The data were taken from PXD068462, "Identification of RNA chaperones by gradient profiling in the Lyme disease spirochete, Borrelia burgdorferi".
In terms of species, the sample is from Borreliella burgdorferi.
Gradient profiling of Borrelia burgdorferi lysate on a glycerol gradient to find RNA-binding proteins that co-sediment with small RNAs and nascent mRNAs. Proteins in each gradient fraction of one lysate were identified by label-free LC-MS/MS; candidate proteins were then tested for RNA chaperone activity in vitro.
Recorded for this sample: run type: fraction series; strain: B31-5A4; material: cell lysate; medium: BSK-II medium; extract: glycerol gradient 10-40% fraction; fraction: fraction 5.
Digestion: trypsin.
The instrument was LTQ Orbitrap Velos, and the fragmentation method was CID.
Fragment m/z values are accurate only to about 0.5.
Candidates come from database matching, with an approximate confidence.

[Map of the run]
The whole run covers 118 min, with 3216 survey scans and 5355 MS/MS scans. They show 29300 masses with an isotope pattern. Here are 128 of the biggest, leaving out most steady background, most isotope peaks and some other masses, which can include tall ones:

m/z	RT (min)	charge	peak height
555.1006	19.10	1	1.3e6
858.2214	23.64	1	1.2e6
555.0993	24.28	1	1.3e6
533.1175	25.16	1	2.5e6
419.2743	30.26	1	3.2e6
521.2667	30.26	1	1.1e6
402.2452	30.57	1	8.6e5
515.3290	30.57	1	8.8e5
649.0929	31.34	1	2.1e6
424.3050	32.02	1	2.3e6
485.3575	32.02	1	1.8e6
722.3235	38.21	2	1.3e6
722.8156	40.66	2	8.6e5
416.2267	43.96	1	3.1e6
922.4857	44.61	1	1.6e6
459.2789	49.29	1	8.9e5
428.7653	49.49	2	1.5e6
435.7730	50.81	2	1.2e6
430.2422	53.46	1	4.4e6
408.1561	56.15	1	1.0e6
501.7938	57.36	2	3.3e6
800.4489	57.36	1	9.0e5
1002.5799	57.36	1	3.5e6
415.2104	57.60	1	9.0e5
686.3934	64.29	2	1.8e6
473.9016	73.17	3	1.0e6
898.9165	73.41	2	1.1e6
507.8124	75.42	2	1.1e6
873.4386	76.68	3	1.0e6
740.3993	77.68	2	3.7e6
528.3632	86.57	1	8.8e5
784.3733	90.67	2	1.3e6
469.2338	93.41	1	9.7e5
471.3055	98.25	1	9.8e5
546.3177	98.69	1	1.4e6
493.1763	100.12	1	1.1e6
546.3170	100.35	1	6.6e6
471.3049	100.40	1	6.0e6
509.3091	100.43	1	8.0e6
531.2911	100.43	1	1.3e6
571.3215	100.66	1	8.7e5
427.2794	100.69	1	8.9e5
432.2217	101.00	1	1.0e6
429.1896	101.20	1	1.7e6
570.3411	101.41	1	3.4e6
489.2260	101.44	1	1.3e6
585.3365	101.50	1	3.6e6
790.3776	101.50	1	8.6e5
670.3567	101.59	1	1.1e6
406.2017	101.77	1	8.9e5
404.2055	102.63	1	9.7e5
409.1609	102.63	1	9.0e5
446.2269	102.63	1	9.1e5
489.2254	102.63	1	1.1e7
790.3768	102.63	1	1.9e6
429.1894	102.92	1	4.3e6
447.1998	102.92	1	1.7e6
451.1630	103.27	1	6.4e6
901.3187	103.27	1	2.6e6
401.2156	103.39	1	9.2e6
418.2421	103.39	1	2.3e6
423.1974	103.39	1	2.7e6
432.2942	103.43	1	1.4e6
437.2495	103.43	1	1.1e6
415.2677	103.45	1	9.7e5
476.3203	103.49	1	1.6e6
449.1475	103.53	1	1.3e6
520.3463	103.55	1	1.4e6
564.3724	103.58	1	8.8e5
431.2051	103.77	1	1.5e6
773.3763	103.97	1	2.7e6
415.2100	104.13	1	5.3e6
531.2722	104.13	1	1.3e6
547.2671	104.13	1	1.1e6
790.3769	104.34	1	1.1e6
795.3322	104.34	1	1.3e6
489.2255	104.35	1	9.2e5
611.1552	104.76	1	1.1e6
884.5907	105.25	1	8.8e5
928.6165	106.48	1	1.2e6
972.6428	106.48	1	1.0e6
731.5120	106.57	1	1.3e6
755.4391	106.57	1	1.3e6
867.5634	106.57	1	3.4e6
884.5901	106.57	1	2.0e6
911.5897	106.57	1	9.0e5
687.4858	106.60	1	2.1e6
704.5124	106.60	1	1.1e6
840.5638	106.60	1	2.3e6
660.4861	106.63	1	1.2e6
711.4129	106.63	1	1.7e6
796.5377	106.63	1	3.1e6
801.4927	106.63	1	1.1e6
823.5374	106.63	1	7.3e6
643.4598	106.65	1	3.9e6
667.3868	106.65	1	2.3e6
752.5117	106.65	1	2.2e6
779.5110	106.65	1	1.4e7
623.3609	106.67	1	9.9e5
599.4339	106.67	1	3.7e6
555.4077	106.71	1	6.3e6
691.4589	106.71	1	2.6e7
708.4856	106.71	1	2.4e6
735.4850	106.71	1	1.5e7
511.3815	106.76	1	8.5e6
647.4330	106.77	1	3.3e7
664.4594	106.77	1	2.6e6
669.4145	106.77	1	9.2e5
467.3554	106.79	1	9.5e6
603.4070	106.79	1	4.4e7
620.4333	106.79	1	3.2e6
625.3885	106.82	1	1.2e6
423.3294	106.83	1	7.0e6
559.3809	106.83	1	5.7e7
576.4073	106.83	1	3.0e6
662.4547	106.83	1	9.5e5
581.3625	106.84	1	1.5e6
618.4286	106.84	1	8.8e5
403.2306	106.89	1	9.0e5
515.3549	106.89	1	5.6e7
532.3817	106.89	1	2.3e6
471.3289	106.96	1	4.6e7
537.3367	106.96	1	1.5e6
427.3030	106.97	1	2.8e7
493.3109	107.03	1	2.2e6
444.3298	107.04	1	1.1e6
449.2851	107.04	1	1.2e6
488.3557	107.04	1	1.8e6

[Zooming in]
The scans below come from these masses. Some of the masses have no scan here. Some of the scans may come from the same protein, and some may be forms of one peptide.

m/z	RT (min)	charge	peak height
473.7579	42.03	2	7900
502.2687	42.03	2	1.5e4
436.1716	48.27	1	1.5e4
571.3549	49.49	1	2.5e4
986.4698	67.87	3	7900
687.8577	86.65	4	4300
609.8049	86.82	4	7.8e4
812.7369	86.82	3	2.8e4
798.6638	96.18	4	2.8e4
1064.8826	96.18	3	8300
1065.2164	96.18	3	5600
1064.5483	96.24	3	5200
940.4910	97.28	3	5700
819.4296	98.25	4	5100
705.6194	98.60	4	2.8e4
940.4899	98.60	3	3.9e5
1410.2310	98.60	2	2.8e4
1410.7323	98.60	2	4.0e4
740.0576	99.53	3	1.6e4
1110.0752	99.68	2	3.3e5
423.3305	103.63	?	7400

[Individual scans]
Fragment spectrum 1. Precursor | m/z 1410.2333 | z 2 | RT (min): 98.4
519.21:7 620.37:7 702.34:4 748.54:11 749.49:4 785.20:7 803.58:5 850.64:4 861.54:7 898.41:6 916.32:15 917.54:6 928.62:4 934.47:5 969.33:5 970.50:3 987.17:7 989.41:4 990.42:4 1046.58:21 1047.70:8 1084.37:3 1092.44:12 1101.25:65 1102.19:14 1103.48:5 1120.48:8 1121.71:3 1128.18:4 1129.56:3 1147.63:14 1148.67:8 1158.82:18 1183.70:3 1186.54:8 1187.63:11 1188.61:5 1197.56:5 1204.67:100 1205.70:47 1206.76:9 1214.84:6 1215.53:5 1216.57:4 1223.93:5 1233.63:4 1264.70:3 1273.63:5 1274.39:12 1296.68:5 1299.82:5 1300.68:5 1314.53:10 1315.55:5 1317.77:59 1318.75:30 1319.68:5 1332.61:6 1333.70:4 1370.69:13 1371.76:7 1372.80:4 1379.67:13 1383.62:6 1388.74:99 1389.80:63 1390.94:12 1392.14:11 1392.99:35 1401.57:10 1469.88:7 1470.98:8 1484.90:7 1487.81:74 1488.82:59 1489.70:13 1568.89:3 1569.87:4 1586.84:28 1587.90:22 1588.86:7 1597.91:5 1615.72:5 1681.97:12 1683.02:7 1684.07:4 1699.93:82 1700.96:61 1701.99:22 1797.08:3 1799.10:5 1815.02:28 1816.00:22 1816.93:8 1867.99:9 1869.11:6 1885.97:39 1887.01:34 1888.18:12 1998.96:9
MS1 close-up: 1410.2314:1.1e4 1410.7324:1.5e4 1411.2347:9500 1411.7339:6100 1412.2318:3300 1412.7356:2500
Suggested sequence: SGETEDTTIADLVVALGTGQIKTGSLSR - confident
From: Enolase (eno, O51312)
Matched peaks: y5 (519.21) | y6 (620.37) | y7 (748.54) | y8 (861.54) | y9 (989.41) | y10 (1046.58) | y11 (1147.63) | y12 (1204.67) | y13 (1317.77) | y14 (1388.74) | y15 (1487.81) | y16 (1586.84) | y17 (1699.93) | y17(2+) (850.64) | y18 (1815.02) | y19 (1885.97) | y22(2+) (1101.25) | y23(2+) (1158.82) | y25(2+) (1273.63) | b9 (934.47) | b11 (1120.48) | b12 (1233.63) | b13 (1332.61) | b16 (1615.72) | y11-H2O (1129.56) | y12-H2O (1186.54) | y12-NH3 (1187.63) | y14-H2O (1370.69) | y15-H2O (1469.88) | y16-H2O (1568.89) | y16-NH3 (1569.87) | y17-H2O (1681.97) | y18-H2O (1797.08) | y19-H2O (1867.99) | b7-H2O (702.34) | b9-H2O (916.32) | b12-H2O (1215.53) | b13-H2O (1314.53) | b16-H2O (1597.91) | a11 (1092.44) | y7 isotope (749.49) | y10 isotope (1047.70) | y11 isotope (1148.67) | y12-NH3 isotope (1188.61) | y12 isotope (1205.70) | b12-H2O isotope (1216.57) | y13 isotope (1318.75) | b13 isotope (1333.70) | y14 isotope (1389.80) | y15 isotope (1488.82) | y16 isotope (1587.90) | y17 isotope (1700.96) | y18 isotope (1816.00) | y19 isotope (1887.01)

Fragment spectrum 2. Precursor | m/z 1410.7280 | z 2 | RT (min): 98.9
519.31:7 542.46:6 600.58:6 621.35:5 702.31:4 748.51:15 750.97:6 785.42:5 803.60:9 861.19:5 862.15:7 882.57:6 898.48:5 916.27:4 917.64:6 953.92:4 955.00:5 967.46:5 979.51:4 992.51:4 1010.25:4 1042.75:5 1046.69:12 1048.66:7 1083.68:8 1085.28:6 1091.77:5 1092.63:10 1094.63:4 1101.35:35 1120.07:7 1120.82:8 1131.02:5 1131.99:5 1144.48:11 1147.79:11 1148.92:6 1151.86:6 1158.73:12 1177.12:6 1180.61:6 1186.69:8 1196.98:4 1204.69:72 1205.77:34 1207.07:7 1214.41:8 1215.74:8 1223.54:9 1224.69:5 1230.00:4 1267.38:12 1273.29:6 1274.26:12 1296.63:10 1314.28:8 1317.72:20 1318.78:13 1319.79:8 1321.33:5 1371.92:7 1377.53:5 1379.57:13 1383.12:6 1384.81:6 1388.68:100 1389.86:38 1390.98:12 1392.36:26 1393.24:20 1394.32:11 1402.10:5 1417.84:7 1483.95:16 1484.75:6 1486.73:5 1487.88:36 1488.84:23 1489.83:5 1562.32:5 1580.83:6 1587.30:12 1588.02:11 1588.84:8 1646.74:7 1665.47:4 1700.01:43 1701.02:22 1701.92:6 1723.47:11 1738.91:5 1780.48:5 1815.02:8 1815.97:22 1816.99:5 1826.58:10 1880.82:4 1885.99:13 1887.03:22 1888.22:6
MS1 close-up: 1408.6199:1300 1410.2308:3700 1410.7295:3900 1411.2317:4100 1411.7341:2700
Suggested sequence: SGETEDTTIADLVVALGTGQIKTGSLSR via the M+1 peak - likely
From: Enolase (eno, O51312), if the peptide is right
Matched peaks: y5 (519.31) | y7 (748.51) | y10 (1046.69) | y11 (1147.79) | y12 (1204.69) | y13 (1317.72) | y14 (1388.68) | y15 (1487.88) | y17 (1700.01) | y18 (1815.02) | y19 (1885.99) | y22(2+) (1101.35) | y23(2+) (1158.73) | y12-H2O (1186.69) | b7-H2O (702.31) | b9-H2O (916.27) | y24(2+) or b25(2+) (1223.54) | y11 isotope (1148.92) | y12 isotope (1205.77) | y13 isotope (1318.78) | y14 isotope (1389.86) | y15 isotope (1488.84) | y17 isotope (1701.02)

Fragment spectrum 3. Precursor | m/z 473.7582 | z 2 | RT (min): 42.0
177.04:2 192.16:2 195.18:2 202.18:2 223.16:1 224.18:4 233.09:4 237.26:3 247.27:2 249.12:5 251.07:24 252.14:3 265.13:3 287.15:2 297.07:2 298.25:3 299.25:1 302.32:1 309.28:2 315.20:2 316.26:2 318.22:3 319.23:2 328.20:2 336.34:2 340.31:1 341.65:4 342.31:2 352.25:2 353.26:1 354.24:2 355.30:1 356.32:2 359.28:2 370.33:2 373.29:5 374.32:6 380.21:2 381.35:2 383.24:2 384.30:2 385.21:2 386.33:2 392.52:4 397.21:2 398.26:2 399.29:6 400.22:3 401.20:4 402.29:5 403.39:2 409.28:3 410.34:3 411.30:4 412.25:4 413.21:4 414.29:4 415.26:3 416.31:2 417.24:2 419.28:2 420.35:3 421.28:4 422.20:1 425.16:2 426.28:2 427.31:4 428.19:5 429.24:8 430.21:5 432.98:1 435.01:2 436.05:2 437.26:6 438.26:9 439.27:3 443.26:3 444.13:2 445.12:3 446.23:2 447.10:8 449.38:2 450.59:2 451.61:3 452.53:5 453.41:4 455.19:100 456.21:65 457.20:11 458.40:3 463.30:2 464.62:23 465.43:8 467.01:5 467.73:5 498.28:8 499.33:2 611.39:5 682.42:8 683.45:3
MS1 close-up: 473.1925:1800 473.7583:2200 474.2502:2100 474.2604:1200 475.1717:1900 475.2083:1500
Suggested sequence: YTAIVSHR - likely
From: Enolase (eno, O51312), if the peptide is right
Matched peaks: y3 (399.29) | y4 (498.28) | y5 (611.39) | y6 (682.42) | b2 (265.13) | b4 (449.38) | b3-H2O (318.22) | p-H2O(2+) (464.62) | y4 isotope (499.33) | y6 isotope (683.45)

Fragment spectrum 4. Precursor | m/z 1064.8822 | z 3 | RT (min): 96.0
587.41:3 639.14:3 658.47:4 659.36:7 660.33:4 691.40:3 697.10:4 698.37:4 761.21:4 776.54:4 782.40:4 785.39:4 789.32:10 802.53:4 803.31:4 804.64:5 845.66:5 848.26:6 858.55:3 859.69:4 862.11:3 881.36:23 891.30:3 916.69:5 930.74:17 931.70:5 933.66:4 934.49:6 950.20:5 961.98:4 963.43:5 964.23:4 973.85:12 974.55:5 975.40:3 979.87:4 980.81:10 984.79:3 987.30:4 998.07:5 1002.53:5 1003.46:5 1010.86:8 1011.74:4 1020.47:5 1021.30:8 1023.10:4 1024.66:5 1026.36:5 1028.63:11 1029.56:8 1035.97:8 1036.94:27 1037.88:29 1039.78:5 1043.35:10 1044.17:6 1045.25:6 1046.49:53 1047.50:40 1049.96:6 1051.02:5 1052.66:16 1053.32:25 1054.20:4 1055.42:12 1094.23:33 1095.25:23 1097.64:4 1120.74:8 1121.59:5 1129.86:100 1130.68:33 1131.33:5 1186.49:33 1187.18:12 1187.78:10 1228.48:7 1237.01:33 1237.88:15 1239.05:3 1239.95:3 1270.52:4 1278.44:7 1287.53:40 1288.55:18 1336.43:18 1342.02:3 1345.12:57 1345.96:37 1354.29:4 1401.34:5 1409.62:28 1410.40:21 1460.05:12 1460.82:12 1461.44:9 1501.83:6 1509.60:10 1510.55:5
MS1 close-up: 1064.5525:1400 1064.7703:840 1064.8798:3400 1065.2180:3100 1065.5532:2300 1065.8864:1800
Against scan 1, this peptide measures about 373.17 Da heavier. Recurring here: scan 1's b9. Moved by the same mass, divided by the ion's charge: scan 1's y22(2+) to 1287.53 (y25(2+) here), y23(2+) to 1345.12 (y26(2+) here).
Suggested sequence: SGETEDTTIADLVVALGTGQ(+0.98)IKTGSLSRTDR - likely; else SGETEDTTIADLVVALGTGQIKTGSLSRTDR via the M+1 peak - unlikely
The 1 Da shift has two readings: isotope or deamidation.
From: Enolase (eno, O51312), if the peptide is right
Matched peaks (top candidate): y15(2+) (789.32) | y17(2+) (881.36) | y22(2+) (1129.86) | y23(2+) (1186.49) | y24(2+) (1237.01) | y25(2+) (1287.53) | y26(2+) (1345.12) | y27(2+) (1409.62) | y28(3+) (973.85) | b9 (934.49) | b30(2+) (1509.60) | y26-H2O(2+) (1336.43) | y19(2+) or b20(2+) (980.81) | b21(2+) or y20(2+) (1036.94)

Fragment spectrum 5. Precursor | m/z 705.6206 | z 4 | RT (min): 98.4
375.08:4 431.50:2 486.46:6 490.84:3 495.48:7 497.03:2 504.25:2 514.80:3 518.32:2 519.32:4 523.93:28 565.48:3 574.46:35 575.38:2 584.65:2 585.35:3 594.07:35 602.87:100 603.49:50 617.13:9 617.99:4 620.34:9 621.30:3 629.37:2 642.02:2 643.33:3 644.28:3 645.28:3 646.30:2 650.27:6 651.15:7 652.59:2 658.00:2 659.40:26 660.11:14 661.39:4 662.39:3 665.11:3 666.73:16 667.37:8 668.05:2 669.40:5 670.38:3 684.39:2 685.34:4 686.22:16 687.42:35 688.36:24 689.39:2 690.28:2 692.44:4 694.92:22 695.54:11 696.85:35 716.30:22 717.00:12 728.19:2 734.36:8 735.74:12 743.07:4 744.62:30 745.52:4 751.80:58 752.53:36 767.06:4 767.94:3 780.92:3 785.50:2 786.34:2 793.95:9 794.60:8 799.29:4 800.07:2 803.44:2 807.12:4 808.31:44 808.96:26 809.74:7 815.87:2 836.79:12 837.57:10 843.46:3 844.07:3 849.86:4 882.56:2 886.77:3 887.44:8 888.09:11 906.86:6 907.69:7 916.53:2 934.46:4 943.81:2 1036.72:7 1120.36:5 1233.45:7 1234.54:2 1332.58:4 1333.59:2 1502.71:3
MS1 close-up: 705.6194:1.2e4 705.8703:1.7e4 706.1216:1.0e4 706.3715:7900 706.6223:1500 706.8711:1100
Same neutral mass as scan 1, in a different charge state and at about the same time. Shared peaks include scan 1's b9, b11, b12, b13, y5 and y6.
Suggested sequence: SGETEDTTIADLVVALGTGQIKTGSLSR - confident
From: Enolase (eno, O51312)
Matched peaks: y5 (519.32) | y6 (620.34) | y11(2+) (574.46) | y12(2+) (602.87) | y13(2+) (659.40) | y14(2+) (694.92) | y15(2+) (744.62) | y16(2+) (793.95) | y19(2+) (943.81) | y20(3+) (667.37) | b5 (504.25) | b9 (934.46) | b11 (1120.36) | b12 (1233.45) | b13 (1332.58) | b14(2+) (716.30) | b15 (1502.71) | b15(2+) (751.80) | b16(2+) (808.31) | b17(2+) (836.79) | b18(2+) (887.44) | b21(2+) (1036.72) | y10(2+) or y16-H2O(3+) (523.93) | y14-H2O(2+) or y14-NH3(2+) (686.22) | y15-H2O(2+) or y15-NH3(2+) (735.74) | y6 isotope (621.30) | b12 isotope (1234.54) | b13 isotope (1333.59)

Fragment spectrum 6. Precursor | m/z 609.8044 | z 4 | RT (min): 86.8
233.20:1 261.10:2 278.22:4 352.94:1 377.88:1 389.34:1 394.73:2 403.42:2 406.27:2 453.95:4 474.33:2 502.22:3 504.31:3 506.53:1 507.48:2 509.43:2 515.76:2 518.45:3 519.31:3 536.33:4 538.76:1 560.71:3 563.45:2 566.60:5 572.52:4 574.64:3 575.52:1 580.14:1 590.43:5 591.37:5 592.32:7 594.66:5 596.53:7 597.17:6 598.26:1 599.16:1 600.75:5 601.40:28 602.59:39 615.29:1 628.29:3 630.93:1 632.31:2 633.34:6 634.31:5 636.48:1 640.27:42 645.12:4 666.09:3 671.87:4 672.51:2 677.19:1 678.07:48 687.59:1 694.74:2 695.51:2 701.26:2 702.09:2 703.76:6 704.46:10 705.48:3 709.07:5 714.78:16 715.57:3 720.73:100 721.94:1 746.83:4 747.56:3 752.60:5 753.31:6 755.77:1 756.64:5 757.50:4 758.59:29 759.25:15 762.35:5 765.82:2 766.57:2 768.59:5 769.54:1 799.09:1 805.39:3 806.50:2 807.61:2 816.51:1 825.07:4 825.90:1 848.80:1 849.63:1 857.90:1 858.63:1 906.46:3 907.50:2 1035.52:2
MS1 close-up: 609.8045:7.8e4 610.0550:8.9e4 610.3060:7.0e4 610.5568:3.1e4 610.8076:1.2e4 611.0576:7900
Suggested sequence: YNQLIRIEEELETTAEYHGK - confident
From: Enolase (eno, O51312)
Matched peaks: y4 (504.31) | y5 (633.34) | y6 (704.46) | y7 (805.39) | y8 (906.46) | y13(2+) (768.59) | y14(2+) (825.07) | y15(3+) (602.59) | y16(3+) (640.27) | y17(3+) (678.07) | y18(3+) (720.73) | y19(3+) (758.59) | b2 (278.22) | b3 (406.27) | y13-H2O(2+) (759.25) | b2-NH3 (261.10) | b4-NH3 (502.22) | y18-H2O(3+) or y18-NH3(3+) (714.78) | y6 isotope (705.48) | y7 isotope (806.50) | y8 isotope (907.50)

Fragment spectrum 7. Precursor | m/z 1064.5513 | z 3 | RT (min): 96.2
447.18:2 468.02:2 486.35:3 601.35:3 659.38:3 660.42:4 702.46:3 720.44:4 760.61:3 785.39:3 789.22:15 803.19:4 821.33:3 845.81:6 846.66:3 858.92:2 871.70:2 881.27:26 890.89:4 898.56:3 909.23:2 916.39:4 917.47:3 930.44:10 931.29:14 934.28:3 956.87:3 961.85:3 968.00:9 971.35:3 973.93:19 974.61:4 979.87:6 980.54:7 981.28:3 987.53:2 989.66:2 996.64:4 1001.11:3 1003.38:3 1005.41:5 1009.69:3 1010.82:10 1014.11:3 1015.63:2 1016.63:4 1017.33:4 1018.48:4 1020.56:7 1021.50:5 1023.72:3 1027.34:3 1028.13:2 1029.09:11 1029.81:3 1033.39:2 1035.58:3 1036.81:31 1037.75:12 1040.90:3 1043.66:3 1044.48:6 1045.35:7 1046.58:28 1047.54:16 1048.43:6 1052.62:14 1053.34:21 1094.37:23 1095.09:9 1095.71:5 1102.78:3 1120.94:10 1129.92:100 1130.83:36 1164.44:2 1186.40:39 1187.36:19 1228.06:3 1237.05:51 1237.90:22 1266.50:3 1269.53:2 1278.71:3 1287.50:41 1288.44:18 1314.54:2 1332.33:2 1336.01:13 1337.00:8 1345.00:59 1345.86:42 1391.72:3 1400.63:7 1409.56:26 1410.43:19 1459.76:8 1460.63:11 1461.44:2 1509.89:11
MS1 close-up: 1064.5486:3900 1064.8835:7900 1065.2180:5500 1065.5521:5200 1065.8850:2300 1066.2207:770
Compared with scan 5, the neutral mass is about 372.18 Da heavier. Moved by the same mass, divided by the ion's charge: scan 5's y12(2+) to 789.22 (y15(2+) here), y14(2+) to 881.27 (y17(2+) here), y15(2+) to 930.44 (y18(2+) here), y19(2+) to 1129.92 (y22(2+) here).
Suggested sequence: SGETEDTTIADLVVALGTGQIKTGSLSRTDR - confident
From: Enolase (eno, O51312)
Matched peaks: y15(2+) (789.22) | y17(2+) (881.27) | y18(2+) (930.44) | y21(2+) (1094.37) | y22(2+) (1129.92) | y23(2+) (1186.40) | y24(2+) (1237.05) | y25(2+) (1287.50) | y26(2+) (1345.00) | y27(2+) (1409.56) | y28(2+) (1459.76) | y28(3+) (973.93) | b8 (821.33) | b10 (1005.41) | y26-H2O(2+) (1336.01) | y20(2+) or b21(2+) (1036.81)

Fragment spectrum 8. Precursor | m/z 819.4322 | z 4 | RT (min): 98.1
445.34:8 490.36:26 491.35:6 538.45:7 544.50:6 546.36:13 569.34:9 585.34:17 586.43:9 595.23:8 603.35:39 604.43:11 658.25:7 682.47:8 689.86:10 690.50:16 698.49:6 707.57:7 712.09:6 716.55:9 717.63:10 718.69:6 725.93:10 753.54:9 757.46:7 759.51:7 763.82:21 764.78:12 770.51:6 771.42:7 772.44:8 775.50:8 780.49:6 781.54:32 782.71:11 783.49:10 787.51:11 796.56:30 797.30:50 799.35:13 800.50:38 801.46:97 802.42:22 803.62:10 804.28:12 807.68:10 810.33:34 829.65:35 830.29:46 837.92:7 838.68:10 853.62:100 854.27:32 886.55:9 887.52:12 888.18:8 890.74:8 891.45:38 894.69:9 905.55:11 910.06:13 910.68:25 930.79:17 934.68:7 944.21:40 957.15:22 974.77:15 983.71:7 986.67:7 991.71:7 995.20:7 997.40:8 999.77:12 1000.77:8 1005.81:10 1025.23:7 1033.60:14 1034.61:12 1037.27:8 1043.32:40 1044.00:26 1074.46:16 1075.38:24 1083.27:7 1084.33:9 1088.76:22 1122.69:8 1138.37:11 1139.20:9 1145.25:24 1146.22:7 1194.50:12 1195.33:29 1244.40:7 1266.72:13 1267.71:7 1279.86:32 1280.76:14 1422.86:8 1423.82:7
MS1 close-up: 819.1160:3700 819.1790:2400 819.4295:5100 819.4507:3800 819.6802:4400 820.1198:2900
Suggested sequence: AGYTAIVSHRSGETEDTTIADLVVALGTGQIK via the M+1 peak - confident
From: Enolase (eno, O51312)
Matched peaks: y4 (445.34) | y5 (546.36) | y6 (603.35) | y7 (716.55) | y8 (787.51) | y9 (886.55) | y16(2+) (800.50) | b15(2+) (780.49) | b21(2+) (1088.76) | b22(2+) (1145.25) | b23(2+) (1194.50) | b24(2+) (1244.40) | b25(2+) (1279.86) | b25(3+) (853.62) | b26(3+) (891.45) | b28(3+) (944.21) | y6-H2O (585.34) | y7-H2O (698.49) | y8-NH3 (770.51) | y13-H2O (1266.72) | y6 isotope (604.43)

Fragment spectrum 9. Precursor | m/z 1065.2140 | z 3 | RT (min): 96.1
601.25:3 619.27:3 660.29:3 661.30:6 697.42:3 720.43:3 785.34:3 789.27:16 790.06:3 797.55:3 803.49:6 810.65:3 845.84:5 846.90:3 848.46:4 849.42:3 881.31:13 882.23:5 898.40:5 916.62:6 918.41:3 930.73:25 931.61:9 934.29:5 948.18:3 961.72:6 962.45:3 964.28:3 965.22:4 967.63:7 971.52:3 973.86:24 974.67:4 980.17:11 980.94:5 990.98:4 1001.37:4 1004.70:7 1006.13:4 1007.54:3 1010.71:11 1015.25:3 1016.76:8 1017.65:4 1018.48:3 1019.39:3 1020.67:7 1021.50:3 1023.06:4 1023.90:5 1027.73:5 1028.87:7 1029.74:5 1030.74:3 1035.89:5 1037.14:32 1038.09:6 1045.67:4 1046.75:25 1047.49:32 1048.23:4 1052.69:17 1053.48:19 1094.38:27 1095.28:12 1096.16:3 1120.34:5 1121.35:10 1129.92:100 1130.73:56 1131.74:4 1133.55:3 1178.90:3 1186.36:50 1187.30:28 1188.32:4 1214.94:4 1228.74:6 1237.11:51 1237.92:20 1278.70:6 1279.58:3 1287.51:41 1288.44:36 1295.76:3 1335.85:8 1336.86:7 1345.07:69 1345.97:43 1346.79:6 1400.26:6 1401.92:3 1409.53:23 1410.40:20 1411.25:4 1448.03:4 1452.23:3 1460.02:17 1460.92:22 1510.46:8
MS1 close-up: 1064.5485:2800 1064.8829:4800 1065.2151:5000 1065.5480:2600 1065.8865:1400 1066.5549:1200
Suggested sequence: SGETEDTTIADLVVALGTGQ(+0.98)IKTGSLSRTDR via the M+1 peak - probable
From: Enolase (eno, O51312)
Matched peaks: y15(2+) (789.27) | y17(2+) (881.31) | y21(2+) (1094.38) | y22(2+) (1129.92) | y23(2+) (1186.36) | y24(2+) (1237.11) | y25(2+) (1287.51) | y26(2+) (1345.07) | y27(2+) (1409.53) | y28(2+) (1460.02) | y28(3+) (973.86) | b6 (619.27) | y22-H2O(2+) (1121.35) | y20(2+) or b21(2+) (1037.14)

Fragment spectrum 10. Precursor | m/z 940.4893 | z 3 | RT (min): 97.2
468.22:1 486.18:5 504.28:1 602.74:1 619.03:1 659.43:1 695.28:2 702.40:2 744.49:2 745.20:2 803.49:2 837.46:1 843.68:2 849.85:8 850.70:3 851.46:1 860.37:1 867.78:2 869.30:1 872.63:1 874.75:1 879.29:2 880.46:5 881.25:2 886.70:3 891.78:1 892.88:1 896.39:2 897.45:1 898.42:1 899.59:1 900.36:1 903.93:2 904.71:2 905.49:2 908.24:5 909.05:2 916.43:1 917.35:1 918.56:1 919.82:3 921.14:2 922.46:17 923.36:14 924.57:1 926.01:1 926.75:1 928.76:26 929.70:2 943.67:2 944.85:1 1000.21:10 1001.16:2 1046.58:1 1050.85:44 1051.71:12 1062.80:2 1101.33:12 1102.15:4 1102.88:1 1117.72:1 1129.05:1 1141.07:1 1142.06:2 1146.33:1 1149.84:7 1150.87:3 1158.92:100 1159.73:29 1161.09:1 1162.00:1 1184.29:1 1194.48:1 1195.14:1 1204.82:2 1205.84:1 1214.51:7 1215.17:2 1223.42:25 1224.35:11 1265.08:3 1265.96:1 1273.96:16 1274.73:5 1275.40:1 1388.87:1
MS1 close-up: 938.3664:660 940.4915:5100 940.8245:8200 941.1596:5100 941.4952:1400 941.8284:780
The same neutral mass as scan 1, in a different charge state. The peaks in common include that scan's y22(2+), y23(2+) and y25(2+).
Suggested sequence: SGETEDTTIADLVVALGTGQIKTGSLSR - confident
From: Enolase (eno, O51312)
Matched peaks: y18(2+) (908.24) | y19(2+) (943.67) | y20(2+) (1000.21) | y21(2+) (1050.85) | y22(2+) (1101.33) | y23(2+) (1158.92) | y25(2+) (1273.96) | y25(3+) (849.85) | y23-H2O(2+) (1149.84) | b5-H2O (486.18) | b7-H2O (702.40) | y24(2+) or b25(2+) (1223.42)

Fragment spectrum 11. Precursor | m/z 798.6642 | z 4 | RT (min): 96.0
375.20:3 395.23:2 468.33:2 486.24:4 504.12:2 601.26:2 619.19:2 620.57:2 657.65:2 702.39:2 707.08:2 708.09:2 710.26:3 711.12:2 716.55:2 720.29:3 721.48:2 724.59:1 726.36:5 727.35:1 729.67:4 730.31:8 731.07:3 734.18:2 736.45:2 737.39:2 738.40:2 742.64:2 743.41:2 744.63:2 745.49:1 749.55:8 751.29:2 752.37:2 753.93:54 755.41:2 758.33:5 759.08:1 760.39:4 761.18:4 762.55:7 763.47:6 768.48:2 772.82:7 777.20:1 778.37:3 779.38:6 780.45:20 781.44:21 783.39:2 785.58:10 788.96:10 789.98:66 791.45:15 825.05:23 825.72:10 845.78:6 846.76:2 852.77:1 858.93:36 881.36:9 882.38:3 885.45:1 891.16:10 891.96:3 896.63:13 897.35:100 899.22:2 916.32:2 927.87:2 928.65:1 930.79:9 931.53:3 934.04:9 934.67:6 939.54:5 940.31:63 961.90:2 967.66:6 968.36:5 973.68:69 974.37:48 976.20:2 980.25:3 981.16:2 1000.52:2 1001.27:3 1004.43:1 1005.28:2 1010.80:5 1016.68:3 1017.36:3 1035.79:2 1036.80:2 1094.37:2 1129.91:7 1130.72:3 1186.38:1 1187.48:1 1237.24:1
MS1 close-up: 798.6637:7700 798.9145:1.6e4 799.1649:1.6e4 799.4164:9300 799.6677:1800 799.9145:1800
The same neutral mass as scan 7, in a different charge state and at about the same time. Recurring here: scan 7's y15(2+), y17(2+), y18(2+) and y28(3+).
Suggested sequence: SGETEDTTIADLVVALGTGQIKTGSLSRTDR - confident
From: Enolase (eno, O51312)
Matched peaks: y15(2+) (788.96) | y17(2+) (881.36) | y18(2+) (930.79) | y23(3+) (791.45) | y24(3+) (825.05) | y25(3+) (858.93) | y27(3+) (940.31) | y28(3+) (973.68) | b4 (375.20) | b5 (504.12) | b6 (619.19) | b7 (720.29) | b5-H2O (486.24)

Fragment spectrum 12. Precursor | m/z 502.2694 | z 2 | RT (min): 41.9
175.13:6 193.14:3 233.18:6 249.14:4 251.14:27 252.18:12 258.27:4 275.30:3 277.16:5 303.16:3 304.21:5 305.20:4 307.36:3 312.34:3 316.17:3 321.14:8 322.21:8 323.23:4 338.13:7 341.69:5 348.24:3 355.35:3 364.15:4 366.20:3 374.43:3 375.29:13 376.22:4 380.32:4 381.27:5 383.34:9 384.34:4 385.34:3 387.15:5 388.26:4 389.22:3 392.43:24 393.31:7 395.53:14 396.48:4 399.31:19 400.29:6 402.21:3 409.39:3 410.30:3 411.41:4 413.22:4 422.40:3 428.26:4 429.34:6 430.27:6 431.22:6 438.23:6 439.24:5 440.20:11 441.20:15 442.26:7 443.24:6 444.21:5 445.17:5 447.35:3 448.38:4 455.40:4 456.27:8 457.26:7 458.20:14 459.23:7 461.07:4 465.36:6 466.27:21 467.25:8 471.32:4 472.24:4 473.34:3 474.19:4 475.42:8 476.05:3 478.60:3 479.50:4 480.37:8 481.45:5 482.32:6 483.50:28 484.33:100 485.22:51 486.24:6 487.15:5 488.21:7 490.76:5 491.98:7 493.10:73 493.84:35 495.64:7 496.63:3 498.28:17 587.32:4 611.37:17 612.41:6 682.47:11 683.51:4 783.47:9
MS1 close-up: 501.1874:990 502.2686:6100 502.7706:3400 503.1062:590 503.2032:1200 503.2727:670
Suggested sequence: GYTAIVSHR - confident
From: Enolase (eno, O51312)
Matched peaks: y1 (175.13) | y3 (399.31) | y4 (498.28) | y5 (611.37) | y6 (682.47) | y7 (783.47) | y7(2+) (392.43) | b3 (322.21) | y3-H2O (381.27) | y7-H2O(2+) (383.34) | b3-H2O (304.21) | b4-H2O (375.29) | b6-H2O (587.32) | a2 (193.14) | p-H2O(2+) (493.10) | b4-H2O isotope (376.22) | y3 isotope (400.29) | y5 isotope (612.41) | y6 isotope (683.51)

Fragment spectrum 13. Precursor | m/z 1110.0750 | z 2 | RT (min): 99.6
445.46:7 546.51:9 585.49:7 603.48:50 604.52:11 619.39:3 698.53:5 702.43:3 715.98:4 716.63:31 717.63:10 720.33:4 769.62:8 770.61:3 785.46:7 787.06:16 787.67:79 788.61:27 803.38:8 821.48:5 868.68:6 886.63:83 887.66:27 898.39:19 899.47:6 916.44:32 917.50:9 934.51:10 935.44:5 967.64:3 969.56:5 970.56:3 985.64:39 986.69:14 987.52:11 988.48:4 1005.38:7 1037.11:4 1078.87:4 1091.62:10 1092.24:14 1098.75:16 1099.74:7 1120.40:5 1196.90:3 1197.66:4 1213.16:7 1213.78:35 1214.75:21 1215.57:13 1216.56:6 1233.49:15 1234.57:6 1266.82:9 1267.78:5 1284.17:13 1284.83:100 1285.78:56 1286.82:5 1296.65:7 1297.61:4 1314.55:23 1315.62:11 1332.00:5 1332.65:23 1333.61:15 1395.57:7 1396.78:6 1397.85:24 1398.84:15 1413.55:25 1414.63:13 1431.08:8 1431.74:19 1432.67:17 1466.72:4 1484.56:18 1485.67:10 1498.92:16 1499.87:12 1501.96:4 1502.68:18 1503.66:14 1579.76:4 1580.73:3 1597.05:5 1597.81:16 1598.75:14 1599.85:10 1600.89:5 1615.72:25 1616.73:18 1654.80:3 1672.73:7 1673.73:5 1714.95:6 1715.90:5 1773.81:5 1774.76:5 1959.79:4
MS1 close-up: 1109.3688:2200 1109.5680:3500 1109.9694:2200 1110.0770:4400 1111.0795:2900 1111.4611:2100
Suggested sequence: SGETEDTTIADLVVALGTGQIK via the M+1 peak - confident
From: Enolase (eno, O51312)
Matched peaks: y4 (445.46) | y5 (546.51) | y6 (603.48) | y7 (716.63) | y8 (787.67) | y9 (886.63) | y10 (985.64) | y11 (1098.75) | y12 (1213.78) | y13 (1284.83) | y14 (1397.85) | y15 (1498.92) | y17 (1714.95) | b6 (619.39) | b7 (720.33) | b8 (821.48) | b9 (934.51) | b10 (1005.38) | b11 (1120.40) | b12 (1233.49) | b13 (1332.65) | b14 (1431.74) | b15 (1502.68) | b16 (1615.72) | b17 (1672.73) | b18 (1773.81) | y7-H2O (698.53) | y10-H2O (967.64) | y13-H2O (1266.82) | b7-H2O (702.43) | b8-H2O (803.38) | b9-H2O (916.44) | b16-H2O (1597.81) | b17-H2O (1654.80) | y6 isotope (604.52) | y7 isotope (717.63) | y8 isotope (788.61) | y9 isotope (887.66) | b9-H2O isotope (917.50) | b9 isotope (935.44) | y10 isotope (986.69) | y11 isotope (1099.74) | y12 isotope (1214.75) | b12 isotope (1234.57) | y13 isotope (1285.78) | b13 isotope (1333.61) | y14 isotope (1398.84) | b14 isotope (1432.67) | y15 isotope (1499.87) | b15 isotope (1503.66) | b16-H2O isotope (1598.75) | b16 isotope (1616.73) | b17 isotope (1673.73) | y17 isotope (1715.90) | b18 isotope (1774.76)

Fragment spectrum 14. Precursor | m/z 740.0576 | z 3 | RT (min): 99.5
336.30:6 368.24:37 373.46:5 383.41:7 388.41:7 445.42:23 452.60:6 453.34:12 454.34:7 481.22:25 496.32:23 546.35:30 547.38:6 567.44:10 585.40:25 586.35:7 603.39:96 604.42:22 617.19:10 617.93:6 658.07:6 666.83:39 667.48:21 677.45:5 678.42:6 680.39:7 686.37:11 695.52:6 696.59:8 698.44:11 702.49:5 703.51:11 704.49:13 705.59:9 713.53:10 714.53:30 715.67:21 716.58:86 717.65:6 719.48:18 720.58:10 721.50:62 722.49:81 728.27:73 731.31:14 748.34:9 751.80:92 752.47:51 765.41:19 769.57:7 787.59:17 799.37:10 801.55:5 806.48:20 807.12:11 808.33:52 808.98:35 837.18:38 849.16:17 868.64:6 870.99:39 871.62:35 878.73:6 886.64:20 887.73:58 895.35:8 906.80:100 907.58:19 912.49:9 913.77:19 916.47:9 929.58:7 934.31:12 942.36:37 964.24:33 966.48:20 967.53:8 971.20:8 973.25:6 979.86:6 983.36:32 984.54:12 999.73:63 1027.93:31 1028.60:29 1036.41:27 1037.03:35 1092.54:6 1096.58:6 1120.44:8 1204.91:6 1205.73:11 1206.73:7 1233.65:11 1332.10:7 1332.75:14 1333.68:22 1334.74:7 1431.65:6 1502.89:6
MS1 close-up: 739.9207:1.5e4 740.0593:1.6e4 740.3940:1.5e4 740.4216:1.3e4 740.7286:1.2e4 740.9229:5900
Relative to scan 1, the neutral mass is about 601.30 Da lighter. The peaks in common include scan 1's b9, b11, b12 and b13. Shifted by that mass: scan 1's y9 to 388.41 (y3 here), y10 to 445.42 (y4 here), y11 to 546.35 (y5 here), y12 to 603.39 (y6 here), y14 to 787.59 (y8 here).
Suggested sequence: SGETEDTTIADLVVALGTGQIK - probable
From: Enolase (eno, O51312)
Matched peaks: y3 (388.41) | y4 (445.42) | y5 (546.35) | y6 (603.39) | y8 (787.59) | y9 (886.64) | y19(2+) (973.25) | b9 (934.31) | b11 (1120.44) | b12 (1233.65) | b12(2+) (617.19) | b13 (1332.75) | b13(2+) (666.83) | b14 (1431.65) | b15 (1502.89) | b15(2+) (751.80) | b16(2+) (808.33) | b17(2+) (837.18) | b18(2+) (887.73) | b21(2+) (1036.41) | y6-H2O (585.40) | y7-H2O (698.44) | y8-H2O (769.57) | y9-H2O (868.64) | y17-H2O(2+) (849.16) | b13-H2O(2+) (658.07) | b20-H2O(2+) (971.20) | y7 or b14(2+) (716.58) | y5 isotope (547.38) | y6 isotope (604.42)

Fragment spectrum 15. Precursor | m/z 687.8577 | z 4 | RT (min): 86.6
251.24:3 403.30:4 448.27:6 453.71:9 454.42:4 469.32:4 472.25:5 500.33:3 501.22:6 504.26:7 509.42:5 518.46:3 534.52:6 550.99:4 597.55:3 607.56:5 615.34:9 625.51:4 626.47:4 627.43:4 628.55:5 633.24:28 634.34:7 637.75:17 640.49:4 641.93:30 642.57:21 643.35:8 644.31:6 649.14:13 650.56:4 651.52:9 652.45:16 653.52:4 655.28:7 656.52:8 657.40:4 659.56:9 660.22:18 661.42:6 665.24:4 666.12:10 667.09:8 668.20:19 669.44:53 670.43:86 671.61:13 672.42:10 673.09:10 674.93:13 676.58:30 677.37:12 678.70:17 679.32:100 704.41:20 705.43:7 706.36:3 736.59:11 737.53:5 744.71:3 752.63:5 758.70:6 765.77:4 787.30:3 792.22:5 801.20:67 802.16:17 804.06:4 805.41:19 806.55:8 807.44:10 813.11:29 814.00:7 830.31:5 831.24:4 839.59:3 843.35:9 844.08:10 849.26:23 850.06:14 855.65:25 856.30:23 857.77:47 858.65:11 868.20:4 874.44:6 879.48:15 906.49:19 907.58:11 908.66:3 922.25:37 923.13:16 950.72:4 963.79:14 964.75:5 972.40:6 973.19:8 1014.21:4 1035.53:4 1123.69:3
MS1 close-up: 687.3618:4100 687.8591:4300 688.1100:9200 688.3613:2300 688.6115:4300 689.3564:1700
Compared with scan 6, the neutral mass is about 312.21 Da heavier. Shared peaks include scan 6's y4, y5, y6, y7 and y8.
Suggested sequence: IAKYNQLIRIEEELETTAEYHGK - confident
From: Enolase (eno, O51312)
Matched peaks: y4 (504.26) | y5 (633.24) | y6 (704.41) | y7 (805.41) | y8 (906.49) | y8(2+) (453.71) | y9 (1035.53) | y20(3+) (813.11) | y21(3+) (855.65) | y22(3+) (879.48) | b12(2+) (736.59) | b13(2+) (801.20) | b14(2+) (857.77) | b15(2+) (922.25) | b16-H2O(2+) (963.79) | y5-H2O or b15(3+) (615.34) | y5 isotope (634.34) | y6 isotope (705.43) | y7 isotope (806.55) | y8 isotope (907.58)

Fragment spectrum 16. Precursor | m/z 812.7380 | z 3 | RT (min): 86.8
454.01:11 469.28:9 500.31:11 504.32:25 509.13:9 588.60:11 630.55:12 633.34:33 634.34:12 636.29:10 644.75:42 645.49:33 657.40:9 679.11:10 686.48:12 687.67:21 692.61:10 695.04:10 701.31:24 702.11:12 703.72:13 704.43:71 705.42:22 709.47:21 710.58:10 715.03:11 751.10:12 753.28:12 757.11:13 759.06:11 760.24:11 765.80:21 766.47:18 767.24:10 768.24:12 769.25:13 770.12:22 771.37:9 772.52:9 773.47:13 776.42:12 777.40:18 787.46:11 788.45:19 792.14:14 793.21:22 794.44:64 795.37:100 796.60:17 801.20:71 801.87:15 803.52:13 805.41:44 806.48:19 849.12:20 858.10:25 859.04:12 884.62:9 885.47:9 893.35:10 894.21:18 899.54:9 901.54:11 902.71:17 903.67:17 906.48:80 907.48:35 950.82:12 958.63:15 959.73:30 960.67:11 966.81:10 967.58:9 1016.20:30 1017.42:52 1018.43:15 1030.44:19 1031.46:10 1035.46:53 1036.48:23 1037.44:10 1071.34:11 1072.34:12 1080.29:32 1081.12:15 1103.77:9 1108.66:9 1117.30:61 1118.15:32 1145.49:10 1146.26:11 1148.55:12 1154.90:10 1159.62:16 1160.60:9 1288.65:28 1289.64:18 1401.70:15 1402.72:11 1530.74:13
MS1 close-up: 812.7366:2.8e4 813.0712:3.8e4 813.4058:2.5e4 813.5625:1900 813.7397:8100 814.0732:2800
The same neutral mass as scan 6, in a different charge state and at about the same time. Shared peaks include scan 6's y4, y5, y6, y7 and y8.
Suggested sequence: YNQLIRIEEELETTAEYHGK - confident
From: Enolase (eno, O51312)
Matched peaks: y4 (504.32) | y5 (633.34) | y6 (704.43) | y7 (805.41) | y8 (906.48) | y9 (1035.46) | y10 (1148.55) | y16(2+) (959.73) | y17(2+) (1016.20) | y18(2+) (1080.29) | b6 (788.45) | b7 (901.54) | b9 (1159.62) | b10 (1288.65) | b10(2+) (644.75) | b11 (1401.70) | b12 (1530.74) | b15(2+) (902.71) | b18(2+) (1117.30) | y7-H2O (787.46) | y5 isotope (634.34) | y6 isotope (705.42) | y7 isotope (806.48) | y8 isotope (907.48) | y9 isotope (1036.48) | b9 isotope (1160.60) | b10 isotope (1289.64) | b11 isotope (1402.72)

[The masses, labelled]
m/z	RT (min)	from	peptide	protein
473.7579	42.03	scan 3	YTAIVSHR (uncertain)	eno, if the peptide is right
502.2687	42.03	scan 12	GYTAIVSHR	eno
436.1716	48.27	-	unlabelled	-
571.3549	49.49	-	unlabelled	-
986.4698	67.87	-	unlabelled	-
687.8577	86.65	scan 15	IAKYNQLIRIEEELETTAEYHGK	eno
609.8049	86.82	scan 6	YNQLIRIEEELETTAEYHGK	eno
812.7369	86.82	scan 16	YNQLIRIEEELETTAEYHGK	eno
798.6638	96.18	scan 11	SGETEDTTIADLVVALGTGQIKTGSLSRTDR	eno
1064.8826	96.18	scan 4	SGETEDTTIADLVVALGTGQ(+0.98)IKTGSLSRTDR (uncertain)	eno, if the peptide is right
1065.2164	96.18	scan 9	SGETEDTTIADLVVALGTGQ(+0.98)IKTGSLSRTDR via the M+1 peak	eno
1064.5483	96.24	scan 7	SGETEDTTIADLVVALGTGQIKTGSLSRTDR	eno
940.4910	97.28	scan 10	SGETEDTTIADLVVALGTGQIKTGSLSR	eno
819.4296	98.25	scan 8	AGYTAIVSHRSGETEDTTIADLVVALGTGQIK via the M+1 peak	eno
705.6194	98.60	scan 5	SGETEDTTIADLVVALGTGQIKTGSLSR	eno
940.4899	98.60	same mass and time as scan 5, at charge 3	SGETEDTTIADLVVALGTGQIKTGSLSR	eno
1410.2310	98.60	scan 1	SGETEDTTIADLVVALGTGQIKTGSLSR	eno
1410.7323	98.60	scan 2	SGETEDTTIADLVVALGTGQIKTGSLSR via the M+1 peak (uncertain)	eno, if the peptide is right
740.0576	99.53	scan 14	SGETEDTTIADLVVALGTGQIK	eno
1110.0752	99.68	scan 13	SGETEDTTIADLVVALGTGQIK via the M+1 peak	eno
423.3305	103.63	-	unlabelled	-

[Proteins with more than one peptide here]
- Scans 1, 5, 6, 7, 8, 9, 10, 11, 12, 13, 14, 15 and 16: 7 peptides of Enolase (eno, O51312). These scans cover residues 361-424 of its 433 residues. Scans 2, 3 and 4 may belong here too.